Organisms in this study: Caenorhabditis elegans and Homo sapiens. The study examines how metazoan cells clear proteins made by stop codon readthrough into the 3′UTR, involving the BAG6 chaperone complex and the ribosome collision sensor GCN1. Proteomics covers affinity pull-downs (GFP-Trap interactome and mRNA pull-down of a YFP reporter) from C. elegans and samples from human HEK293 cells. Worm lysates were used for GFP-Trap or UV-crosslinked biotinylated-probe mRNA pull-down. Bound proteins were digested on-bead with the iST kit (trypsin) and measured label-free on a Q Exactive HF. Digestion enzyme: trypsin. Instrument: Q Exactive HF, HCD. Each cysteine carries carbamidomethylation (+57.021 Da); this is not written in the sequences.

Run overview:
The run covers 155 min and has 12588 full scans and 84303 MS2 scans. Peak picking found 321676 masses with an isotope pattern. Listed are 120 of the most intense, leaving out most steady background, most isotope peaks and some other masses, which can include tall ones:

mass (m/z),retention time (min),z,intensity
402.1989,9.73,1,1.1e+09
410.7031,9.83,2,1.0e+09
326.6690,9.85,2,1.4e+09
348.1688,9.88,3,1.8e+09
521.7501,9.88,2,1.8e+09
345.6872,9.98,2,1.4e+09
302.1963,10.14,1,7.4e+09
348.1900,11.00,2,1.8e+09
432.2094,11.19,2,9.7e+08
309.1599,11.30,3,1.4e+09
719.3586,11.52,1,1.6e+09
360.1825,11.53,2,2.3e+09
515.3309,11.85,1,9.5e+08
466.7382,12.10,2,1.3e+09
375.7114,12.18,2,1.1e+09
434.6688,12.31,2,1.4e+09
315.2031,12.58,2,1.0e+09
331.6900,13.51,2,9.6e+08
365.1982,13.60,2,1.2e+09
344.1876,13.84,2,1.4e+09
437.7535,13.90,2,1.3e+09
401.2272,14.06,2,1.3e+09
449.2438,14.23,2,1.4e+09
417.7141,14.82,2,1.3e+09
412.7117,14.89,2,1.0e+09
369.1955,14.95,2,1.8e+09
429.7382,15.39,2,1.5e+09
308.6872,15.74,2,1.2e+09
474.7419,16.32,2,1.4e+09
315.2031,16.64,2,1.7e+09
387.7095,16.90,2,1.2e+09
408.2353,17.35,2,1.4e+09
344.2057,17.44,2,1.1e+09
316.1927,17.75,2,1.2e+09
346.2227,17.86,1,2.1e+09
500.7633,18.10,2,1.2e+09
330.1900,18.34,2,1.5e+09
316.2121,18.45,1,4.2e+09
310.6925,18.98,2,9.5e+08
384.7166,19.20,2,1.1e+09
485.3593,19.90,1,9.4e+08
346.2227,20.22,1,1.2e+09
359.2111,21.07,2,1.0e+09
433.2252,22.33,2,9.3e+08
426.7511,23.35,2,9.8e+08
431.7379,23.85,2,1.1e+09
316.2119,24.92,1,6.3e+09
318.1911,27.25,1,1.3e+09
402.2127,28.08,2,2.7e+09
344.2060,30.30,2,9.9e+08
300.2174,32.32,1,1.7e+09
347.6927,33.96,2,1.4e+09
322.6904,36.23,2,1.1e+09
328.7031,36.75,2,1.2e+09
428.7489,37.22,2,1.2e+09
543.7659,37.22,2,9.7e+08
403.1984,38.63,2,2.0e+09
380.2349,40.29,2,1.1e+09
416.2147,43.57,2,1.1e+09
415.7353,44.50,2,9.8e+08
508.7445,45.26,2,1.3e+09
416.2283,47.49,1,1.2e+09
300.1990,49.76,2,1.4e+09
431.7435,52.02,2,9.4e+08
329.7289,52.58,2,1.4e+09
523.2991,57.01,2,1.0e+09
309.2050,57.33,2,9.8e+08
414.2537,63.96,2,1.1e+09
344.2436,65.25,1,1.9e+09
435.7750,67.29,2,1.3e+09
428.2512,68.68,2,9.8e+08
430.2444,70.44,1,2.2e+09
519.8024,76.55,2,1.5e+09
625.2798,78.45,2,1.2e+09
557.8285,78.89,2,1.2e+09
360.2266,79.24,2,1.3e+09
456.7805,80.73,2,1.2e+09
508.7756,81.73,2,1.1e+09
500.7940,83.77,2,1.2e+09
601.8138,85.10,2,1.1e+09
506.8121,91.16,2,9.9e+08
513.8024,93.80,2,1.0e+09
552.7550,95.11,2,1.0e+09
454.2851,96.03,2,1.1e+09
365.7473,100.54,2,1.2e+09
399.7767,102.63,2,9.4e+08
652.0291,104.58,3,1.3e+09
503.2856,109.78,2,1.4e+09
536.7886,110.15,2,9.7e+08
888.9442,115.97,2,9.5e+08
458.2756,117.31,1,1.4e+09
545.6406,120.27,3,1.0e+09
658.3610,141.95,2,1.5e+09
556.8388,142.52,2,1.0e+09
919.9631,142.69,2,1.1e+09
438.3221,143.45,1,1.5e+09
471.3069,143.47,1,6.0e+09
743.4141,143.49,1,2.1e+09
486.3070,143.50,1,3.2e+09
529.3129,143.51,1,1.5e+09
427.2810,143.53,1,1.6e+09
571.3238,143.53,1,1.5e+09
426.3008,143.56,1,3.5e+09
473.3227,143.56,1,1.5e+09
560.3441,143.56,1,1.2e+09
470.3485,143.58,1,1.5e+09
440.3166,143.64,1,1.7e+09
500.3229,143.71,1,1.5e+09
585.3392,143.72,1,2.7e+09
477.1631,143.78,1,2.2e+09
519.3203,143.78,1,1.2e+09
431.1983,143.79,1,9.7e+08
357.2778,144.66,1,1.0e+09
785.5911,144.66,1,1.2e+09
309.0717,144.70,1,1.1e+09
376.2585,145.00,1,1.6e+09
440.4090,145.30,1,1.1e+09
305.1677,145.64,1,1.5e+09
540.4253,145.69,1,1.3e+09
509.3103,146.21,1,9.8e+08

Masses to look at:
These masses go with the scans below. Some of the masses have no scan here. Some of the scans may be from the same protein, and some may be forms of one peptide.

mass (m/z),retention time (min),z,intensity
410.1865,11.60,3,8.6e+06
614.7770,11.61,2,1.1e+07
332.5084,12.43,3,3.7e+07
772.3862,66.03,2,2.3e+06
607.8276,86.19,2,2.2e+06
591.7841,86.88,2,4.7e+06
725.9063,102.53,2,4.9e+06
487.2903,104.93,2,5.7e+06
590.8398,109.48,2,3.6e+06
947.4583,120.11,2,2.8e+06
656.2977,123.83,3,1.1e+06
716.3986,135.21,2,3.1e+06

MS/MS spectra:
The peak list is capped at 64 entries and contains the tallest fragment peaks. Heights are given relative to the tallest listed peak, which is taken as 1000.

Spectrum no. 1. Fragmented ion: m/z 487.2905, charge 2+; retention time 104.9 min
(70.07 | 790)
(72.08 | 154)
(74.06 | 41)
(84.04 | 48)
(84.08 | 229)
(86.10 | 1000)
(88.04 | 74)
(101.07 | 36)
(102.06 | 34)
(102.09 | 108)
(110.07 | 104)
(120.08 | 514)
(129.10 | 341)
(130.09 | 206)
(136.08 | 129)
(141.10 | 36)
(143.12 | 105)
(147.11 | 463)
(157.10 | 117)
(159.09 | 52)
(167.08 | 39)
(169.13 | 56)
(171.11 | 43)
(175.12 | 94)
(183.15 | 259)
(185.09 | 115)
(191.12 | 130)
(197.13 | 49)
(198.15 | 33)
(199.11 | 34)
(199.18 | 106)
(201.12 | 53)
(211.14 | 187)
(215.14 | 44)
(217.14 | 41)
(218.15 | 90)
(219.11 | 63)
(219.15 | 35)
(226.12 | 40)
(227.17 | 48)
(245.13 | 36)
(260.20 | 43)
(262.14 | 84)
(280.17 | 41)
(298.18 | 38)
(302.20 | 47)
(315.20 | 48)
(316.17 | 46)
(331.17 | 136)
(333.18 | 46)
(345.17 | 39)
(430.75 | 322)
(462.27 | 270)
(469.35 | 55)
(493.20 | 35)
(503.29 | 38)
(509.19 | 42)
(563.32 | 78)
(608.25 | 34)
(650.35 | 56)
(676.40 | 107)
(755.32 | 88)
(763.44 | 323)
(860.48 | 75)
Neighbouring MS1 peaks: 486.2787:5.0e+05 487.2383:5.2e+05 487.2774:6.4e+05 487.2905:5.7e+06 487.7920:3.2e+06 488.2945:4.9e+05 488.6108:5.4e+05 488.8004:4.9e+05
Peak annotations: 147.11 = y1 +K | 218.15 = y2 +A | 462.27 = y4 +PF | 563.32 = y5 +T | 676.40 = y6 +L | 763.44 = y7 +S | 430.75 = y8^2 +P | 211.14 = b2 +IP | 298.18 = b3 +S | 129.10 = y1-18 | 130.09 = y1-17 | 201.12 = y2-17 | 280.17 = b3-18 | 183.15 = a2 | 157.10 = int(PS-28) | 167.08 = int(PS-18) | 171.11 = int(TP-28) | 185.09 = int(PS) | 191.12 = int(FA-28) | 197.13 = int(LT-18) | 199.11 = int(TP) | 215.14 = int(LT) | 219.11 = int(FA) | 316.17 = int(PFA) | 70.07 = Imm-P | 74.06 = Imm-T | 84.08 = Imm-K-17 | 86.10 = Imm-L/I | 120.08 = Imm-F
Candidate: IPSLTPFAK
Probability: 99%

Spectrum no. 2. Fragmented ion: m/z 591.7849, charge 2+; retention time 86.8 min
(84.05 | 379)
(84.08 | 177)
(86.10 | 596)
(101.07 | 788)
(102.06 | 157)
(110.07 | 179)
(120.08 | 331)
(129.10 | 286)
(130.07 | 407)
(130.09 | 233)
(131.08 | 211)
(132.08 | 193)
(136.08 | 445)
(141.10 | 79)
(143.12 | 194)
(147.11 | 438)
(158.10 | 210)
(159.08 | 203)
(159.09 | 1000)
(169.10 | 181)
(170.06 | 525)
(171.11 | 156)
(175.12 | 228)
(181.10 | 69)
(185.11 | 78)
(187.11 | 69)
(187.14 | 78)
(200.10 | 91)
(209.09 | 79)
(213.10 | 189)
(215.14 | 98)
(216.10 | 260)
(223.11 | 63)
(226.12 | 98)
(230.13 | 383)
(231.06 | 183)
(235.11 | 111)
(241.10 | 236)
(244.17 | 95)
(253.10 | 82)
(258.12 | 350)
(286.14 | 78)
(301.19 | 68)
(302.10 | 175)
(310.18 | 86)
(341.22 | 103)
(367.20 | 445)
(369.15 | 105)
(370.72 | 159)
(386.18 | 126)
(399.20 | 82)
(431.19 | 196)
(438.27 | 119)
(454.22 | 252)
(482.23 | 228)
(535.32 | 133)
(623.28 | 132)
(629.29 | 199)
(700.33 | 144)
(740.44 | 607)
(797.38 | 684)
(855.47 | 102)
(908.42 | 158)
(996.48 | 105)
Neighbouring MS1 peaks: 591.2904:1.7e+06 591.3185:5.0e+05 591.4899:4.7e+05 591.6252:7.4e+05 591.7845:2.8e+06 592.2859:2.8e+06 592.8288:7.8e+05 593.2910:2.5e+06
Peak annotations: 147.11 = y1 +K | 310.18 = y2 +Y | 367.20 = y3 +G | 482.23 = y4 +D | 629.29 = y5 +F | 700.33 = y6 +A | 797.38 = y7 +P | 399.20 = y7^2 | 996.48 = y9 +AQ | 258.12 = b2 +WA | 386.18 = b3 +Q | 129.10 = y1-18 | 130.09 = y1-17 | 908.42 = y8-17 | 454.22 = y8-18^2 | 369.15 = b3-17 | 230.13 = a2 | 431.19 = int(PAFD) | 84.05 = Imm-Q-17 | 84.08 = Imm-K-17 | 101.07 = Imm-Q | 120.08 = Imm-F | 136.08 = Imm-Y | 159.09 = Imm-W
Candidate: WAQPAFDGYK
Probability: 99%

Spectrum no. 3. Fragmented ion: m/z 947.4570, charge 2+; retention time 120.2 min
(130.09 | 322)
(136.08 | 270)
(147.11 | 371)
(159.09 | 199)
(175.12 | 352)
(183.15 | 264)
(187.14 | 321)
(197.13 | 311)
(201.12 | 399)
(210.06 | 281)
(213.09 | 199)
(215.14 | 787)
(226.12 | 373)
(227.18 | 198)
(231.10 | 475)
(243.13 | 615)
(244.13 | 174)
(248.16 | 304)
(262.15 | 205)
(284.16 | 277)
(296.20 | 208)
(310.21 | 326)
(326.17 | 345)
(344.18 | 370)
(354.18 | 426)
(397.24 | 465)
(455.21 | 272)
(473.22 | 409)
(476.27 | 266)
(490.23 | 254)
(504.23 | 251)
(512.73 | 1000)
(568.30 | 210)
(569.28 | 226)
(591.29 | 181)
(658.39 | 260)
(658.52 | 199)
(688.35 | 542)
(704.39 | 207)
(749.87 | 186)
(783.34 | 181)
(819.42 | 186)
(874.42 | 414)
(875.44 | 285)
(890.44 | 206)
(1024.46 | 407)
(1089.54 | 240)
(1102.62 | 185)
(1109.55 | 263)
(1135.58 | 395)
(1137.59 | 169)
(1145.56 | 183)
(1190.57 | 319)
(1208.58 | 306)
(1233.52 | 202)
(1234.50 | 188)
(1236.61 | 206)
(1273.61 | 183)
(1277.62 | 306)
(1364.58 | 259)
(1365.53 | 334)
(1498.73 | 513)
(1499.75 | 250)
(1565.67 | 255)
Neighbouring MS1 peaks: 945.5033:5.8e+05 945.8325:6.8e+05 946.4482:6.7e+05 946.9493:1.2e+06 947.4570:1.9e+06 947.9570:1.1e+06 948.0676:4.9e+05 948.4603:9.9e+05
Peak annotations: 147.11 = y1 +K | 591.29 = y5 | 688.35 = y6 +P | 874.42 = y8 +GE | 1233.52 = y11 +DED | 1364.58 = y12 +M | 215.14 = b2 +LT | 130.09 = y1-17 | 473.22 = y4-17 | 197.13 = b2-18 | 310.21 = b3-18 | 397.24 = b4-18 | 187.14 = a2
Candidate: LTISIMDEDGEPTDEVK as its M+2 isotope
Probability: 85%

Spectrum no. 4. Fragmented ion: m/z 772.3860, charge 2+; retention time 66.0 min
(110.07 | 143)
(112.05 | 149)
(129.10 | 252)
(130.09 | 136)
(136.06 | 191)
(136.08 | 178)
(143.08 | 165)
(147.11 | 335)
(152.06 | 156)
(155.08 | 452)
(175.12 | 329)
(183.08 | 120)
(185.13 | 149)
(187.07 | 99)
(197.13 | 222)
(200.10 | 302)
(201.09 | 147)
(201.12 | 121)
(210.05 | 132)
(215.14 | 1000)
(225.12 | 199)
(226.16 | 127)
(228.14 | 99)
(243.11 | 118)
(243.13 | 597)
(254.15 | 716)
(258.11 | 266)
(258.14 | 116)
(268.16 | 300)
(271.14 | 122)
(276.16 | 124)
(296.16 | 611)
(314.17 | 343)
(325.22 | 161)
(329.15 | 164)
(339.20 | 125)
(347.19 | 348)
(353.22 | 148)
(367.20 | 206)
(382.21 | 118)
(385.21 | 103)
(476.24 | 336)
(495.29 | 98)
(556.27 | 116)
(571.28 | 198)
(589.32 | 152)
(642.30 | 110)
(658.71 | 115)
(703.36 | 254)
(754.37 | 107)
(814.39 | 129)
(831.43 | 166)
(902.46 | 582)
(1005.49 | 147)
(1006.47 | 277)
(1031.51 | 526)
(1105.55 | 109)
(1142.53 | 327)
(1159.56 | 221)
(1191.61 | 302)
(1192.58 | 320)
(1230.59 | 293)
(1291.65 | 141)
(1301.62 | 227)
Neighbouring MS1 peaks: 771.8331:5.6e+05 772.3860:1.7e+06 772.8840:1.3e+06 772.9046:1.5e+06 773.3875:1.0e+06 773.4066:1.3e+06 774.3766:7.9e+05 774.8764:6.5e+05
Peak annotations: 147.11 = y1 +K | 276.16 = y2 +E | 347.19 = y3 +A | 476.24 = y4 +E | 589.32 = y5 +I | 703.36 = y6 +N | 831.43 = y7 +Q | 902.46 = y8 +A | 1031.51 = y9 +E | 1159.56 = y10 +Q | 1230.59 = y11 +A | 1301.62 = y12 +A | 243.13 = b2 +EL | 314.17 = b3 +A | 385.21 = b4 +A | 129.10 = y1-18 | 130.09 = y1-17 | 258.14 = y2-18 | 814.39 = y7-17 | 1142.53 = y10-17 | 571.28 = y10-18^2 | 225.12 = b2-18 | 296.16 = b3-18 | 367.20 = b4-18 | 215.14 = a2 | 143.08 = int(AA) | 183.08 = int(EA-18) | 185.13 = int(LA) | 200.10 = int(AQ) | 201.09 = int(EA) | 228.14 = int(NI) | 243.11 = int(QN) | 258.11 = int(QE) | 271.14 = int(AAQ) | 329.15 = int(AQE)
Candidate: ELAAQEAQNIEAEK
Probability: 99%

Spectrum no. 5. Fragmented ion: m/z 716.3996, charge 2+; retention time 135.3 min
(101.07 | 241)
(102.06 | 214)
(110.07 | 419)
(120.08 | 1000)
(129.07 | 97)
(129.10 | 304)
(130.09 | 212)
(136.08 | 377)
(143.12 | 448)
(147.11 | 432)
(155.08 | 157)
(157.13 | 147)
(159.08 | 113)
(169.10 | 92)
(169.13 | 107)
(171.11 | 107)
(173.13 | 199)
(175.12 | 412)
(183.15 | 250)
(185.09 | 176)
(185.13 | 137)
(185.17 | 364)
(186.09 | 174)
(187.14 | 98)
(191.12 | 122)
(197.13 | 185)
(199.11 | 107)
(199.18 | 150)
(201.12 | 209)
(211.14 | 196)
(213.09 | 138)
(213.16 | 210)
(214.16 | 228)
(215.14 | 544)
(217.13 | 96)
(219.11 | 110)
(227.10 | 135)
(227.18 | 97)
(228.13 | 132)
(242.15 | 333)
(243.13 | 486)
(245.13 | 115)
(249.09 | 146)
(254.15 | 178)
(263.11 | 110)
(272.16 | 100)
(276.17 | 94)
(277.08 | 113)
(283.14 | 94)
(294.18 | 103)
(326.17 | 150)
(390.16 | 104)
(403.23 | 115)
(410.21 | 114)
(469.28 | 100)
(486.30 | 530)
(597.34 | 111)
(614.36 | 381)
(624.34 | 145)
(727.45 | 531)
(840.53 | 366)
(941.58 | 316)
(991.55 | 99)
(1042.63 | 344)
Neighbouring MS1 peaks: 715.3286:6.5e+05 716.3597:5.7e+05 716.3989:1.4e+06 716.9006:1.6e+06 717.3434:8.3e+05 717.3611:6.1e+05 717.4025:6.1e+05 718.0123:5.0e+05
Peak annotations: 175.12 = y1 +R | 276.17 = y2 +T | 486.30 = y4 +PI | 614.36 = y5 +Q | 727.45 = y6 +I | 840.53 = y7 +L | 941.58 = y8 +T | 1042.63 = y9 +T | 243.13 = b2 +LE | 469.28 = y4-17 | 597.34 = y5-17 | 326.17 = b3-64 | 215.14 = a2 | 101.07 = Imm-Q | 102.06 = Imm-E
Candidate: LEM(+15.99)TTLIQPITR
Probability: 99%

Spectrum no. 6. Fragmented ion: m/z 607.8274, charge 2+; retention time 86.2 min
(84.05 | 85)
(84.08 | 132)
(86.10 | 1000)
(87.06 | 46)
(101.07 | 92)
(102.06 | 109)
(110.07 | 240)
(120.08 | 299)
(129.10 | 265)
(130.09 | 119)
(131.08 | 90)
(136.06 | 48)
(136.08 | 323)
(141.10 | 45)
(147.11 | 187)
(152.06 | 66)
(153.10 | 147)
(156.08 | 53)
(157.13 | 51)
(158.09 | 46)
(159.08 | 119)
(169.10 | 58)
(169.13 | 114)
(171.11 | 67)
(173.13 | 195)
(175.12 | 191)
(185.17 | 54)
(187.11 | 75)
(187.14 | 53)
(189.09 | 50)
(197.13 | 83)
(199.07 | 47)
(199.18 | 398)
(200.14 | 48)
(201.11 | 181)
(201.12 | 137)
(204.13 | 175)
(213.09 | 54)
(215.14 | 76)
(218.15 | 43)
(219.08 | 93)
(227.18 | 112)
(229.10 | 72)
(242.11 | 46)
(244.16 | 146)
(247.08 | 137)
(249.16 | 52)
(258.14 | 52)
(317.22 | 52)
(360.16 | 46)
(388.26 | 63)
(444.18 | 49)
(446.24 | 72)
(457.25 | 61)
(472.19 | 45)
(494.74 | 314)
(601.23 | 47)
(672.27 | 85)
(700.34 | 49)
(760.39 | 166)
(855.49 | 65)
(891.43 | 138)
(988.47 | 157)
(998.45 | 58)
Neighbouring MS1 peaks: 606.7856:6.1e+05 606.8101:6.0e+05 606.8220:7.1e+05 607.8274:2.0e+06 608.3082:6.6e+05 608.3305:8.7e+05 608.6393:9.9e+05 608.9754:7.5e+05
Peak annotations: 147.11 = y1 +K | 204.13 = y2 +G | 317.22 = y3 +I | 388.26 = y4 +A | 760.39 = y7 +NEE | 891.43 = y8 +M | 988.47 = y9 +P | 494.74 = y9^2 | 227.18 = b2 +LL | 129.10 = y1-18 | 130.09 = y1-17 | 187.11 = y2-17 | 199.18 = a2 | 444.18 = int(NEEA) | 472.19 = int(PMNE) | 601.23 = int(PMNEE) | 672.27 = int(PMNEEA) | 84.05 = Imm-E-18 | 84.08 = Imm-K-17 | 86.10 = Imm-L/I | 87.06 = Imm-N | 102.06 = Imm-E
Candidate: LLPMNEEAIGK
Probability: 99%

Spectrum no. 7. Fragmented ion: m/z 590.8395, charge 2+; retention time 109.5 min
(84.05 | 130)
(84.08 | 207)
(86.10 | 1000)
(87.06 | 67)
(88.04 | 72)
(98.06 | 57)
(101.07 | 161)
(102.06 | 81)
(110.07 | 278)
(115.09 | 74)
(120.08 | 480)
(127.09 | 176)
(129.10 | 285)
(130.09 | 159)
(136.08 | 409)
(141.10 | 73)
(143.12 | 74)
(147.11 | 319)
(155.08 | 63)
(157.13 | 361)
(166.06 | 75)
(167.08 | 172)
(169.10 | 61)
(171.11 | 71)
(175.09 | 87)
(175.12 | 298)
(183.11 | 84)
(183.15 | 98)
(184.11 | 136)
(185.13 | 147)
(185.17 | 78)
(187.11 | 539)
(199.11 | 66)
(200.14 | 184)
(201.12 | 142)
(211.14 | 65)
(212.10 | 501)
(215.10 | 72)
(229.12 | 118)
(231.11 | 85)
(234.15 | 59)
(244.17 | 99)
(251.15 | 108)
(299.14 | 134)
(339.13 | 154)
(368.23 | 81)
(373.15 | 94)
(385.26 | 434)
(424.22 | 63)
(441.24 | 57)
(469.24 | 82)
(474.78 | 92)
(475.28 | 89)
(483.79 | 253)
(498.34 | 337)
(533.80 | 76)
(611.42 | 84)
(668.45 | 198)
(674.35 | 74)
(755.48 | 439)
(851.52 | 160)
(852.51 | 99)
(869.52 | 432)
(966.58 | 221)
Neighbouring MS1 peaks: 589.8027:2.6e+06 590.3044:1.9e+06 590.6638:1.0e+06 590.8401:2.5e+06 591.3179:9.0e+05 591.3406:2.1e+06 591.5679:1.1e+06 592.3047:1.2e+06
Peak annotations: 175.12 = y1 +R | 385.26 = y3 +PL | 498.34 = y4 +I | 611.42 = y5 +I | 668.45 = y6 +G | 755.48 = y7 +S | 869.52 = y8 +N | 966.58 = y9 +P | 483.79 = y9^2 | 215.10 = b2 +DV | 368.23 = y3-17 | 851.52 = y8-18 | 474.78 = y9-18^2 | 475.28 = y9-17^2 | 88.04 = a1 | 187.11 = a2 | 143.12 = int(GI-28) | 171.11 = int(GI) | 183.15 = int(IP-28) | 184.11 = int(PN-28) | 211.14 = int(IP) | 212.10 = int(PN) | 299.14 = int(PNS) | 469.24 = int(PNSGI) | 86.10 = Imm-L/I | 87.06 = Imm-N
Candidate: DVPNSGIIPLR
Probability: 99%

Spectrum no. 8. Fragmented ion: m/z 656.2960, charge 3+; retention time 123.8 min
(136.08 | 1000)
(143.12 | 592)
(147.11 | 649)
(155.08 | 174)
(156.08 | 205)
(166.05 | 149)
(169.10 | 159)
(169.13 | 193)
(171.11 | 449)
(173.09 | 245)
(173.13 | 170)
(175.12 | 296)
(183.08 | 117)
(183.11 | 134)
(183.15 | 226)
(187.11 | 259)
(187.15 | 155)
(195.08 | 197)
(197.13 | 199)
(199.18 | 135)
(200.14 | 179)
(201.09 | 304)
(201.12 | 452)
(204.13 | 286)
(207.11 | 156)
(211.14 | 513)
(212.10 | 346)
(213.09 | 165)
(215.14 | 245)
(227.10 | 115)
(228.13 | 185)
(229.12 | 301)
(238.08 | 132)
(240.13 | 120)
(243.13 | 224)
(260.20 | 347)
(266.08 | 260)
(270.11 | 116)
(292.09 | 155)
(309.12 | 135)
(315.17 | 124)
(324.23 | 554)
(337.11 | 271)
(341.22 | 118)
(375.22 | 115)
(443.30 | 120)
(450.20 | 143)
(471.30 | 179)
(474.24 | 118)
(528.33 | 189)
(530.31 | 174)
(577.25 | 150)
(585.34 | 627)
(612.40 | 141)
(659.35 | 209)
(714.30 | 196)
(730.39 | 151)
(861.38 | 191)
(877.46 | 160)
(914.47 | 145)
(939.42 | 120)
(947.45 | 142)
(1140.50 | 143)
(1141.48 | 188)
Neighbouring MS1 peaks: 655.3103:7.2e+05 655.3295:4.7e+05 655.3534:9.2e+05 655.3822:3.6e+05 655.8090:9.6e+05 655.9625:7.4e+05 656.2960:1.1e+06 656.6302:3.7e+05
Peak annotations: 147.11 = y1 +K | 204.13 = y2 +G | 577.25 = y5 +DEE | 714.30 = y6 +H | 861.38 = y7 +F | 212.10 = b2 +NP | 187.11 = y2-17 | 315.17 = y3-18 | 195.08 = b2-17 | 309.12 = b3-17 | 136.08 = Imm-Y
Candidate: NPNIEIM(+15.99)NYFHDEEGK as its M+1 isotope
Probability: 85%

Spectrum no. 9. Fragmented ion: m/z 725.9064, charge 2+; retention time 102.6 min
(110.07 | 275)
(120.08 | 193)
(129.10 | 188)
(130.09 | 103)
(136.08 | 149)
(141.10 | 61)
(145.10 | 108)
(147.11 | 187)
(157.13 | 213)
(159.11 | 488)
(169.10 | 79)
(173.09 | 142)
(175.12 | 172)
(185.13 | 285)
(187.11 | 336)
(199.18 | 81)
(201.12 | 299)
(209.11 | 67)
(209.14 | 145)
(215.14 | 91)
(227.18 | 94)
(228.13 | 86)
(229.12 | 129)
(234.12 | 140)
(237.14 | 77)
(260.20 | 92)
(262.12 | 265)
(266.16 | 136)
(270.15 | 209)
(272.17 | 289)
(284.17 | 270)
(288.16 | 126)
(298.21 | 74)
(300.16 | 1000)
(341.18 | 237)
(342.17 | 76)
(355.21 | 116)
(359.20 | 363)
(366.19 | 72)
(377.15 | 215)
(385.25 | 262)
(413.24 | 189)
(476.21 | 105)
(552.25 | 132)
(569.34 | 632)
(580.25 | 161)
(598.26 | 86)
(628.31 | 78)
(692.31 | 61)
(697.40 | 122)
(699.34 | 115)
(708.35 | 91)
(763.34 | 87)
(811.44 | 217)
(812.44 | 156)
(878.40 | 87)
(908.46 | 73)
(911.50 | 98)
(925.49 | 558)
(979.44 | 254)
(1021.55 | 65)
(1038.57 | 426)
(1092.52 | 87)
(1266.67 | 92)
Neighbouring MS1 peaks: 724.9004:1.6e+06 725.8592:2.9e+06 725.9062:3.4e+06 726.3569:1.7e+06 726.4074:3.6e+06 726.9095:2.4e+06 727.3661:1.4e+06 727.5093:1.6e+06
Peak annotations: 175.12 = y1 +R | 272.17 = y2 +P | 359.20 = y3 +S | 569.34 = y5 +PI | 697.40 = y6 +Q | 811.44 = y7 +N | 925.49 = y8 +N | 1038.57 = y9 +L | 1266.67 = y11 +DI | 185.13 = b2 +LA | 300.16 = b3 +D | 413.24 = b4 +I | 908.46 = y8-17 | 1021.55 = y9-17 | 157.13 = a2 | 385.25 = a4
Candidate: LADILNNQPISPR
Probability: 99%
Likely co-fragmented peptide: SVTAITNDMEELK (2+, m/z 725.86): 147.11 = y1 | 187.11 = b2 | 260.20 = y2 | 288.16 = b3 | 878.40 = y7 | 979.44 = y8 | 1092.52 = y9

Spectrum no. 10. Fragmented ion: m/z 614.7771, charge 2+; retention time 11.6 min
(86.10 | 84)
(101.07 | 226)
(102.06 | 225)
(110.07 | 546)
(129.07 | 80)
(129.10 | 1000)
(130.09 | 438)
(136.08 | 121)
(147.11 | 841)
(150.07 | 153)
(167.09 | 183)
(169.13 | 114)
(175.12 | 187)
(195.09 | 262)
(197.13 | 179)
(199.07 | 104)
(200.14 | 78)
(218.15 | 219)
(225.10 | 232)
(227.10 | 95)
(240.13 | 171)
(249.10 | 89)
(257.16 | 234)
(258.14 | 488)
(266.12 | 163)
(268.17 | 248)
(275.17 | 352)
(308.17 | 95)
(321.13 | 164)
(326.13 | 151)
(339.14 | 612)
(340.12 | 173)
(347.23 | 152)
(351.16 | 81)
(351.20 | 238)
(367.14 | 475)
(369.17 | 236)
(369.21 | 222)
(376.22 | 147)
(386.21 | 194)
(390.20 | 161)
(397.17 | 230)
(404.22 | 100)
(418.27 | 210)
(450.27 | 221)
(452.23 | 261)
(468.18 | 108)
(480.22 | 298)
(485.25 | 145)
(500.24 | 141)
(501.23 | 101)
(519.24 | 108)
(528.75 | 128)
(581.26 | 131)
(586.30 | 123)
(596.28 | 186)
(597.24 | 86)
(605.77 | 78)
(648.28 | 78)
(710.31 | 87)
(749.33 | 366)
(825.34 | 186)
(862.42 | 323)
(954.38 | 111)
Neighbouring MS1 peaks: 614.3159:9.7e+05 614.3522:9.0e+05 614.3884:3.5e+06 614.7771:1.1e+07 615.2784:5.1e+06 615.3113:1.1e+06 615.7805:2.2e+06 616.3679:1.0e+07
Peak annotations: 147.11 = y1 +K | 275.17 = y2 +Q | 404.22 = y3 +E | 519.24 = y4 +D | 648.28 = y5 +E | 749.33 = y6 +T | 862.42 = y7 +L | 500.24 = y8^2 +H | 528.75 = y9^2 +G | 367.14 = b4 | 480.22 = b5 +L | 581.26 = b6 +T | 710.31 = b7 +E | 825.34 = b8 +D | 954.38 = b9 +E | 129.10 = y1-18 | 130.09 = y1-17 | 257.16 = y2-18 | 258.14 = y2-17 | 386.21 = y3-18 | 501.23 = y4-18 | 339.14 = a4 | 452.23 = a5 | 605.77 = precursor-18^2 | 167.09 = int(GH-28) | 195.09 = int(GH) | 308.17 = int(GHL) | 86.10 = Imm-L/I | 101.07 = Imm-Q | 102.06 = Imm-E | 110.07 = Imm-H
Candidate: GDGHLTEDEQK
Probability: 99%

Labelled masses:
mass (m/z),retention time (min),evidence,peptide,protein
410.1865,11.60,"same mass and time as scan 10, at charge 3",GDGHLTEDEQK,snrp-200
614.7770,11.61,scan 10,GDGHLTEDEQK,snrp-200
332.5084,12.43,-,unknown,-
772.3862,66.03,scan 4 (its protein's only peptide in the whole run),ELAAQEAQNIEAEK,WSN domain-containing protein (O16728) (rests on one peptide)
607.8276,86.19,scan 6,LLPMNEEAIGK,hsr-9
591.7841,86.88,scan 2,WAQPAFDGYK,snrp-200
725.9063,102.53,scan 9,LADILNNQPISPR,ugt-5
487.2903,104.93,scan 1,IPSLTPFAK,ugt-5
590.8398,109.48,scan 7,DVPNSGIIPLR,hsr-9
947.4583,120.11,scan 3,LTISIMDEDGEPTDEVK as its M+2 isotope,hsr-9
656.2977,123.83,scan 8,NPNIEIM(+15.99)NYFHDEEGK as its M+1 isotope,ugt-5
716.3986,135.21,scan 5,LEM(+15.99)TTLIQPITR,snrp-200

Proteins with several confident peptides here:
- Scans 1, 8 and 9: 3 peptides of UDP-glucuronosyltransferase (ugt-5, Q23336). These scans cover residues 71-86, 452-464 and 480-488 of its 534 residues.
- Scans 2, 5 and 10: 3 peptides of U5 small nuclear ribonucleoprotein 200 kDa helicase (snrp-200, Q9U2G0). These scans cover residues 240-250, 464-473 and 1177-1188 of its 2145 residues.
- Scans 3, 6 and 7: 3 peptides of Protein hsr-9 (hsr-9, Q7JKP6). These scans cover residues 774-784, 818-834 and 915-925 of its 1165 residues.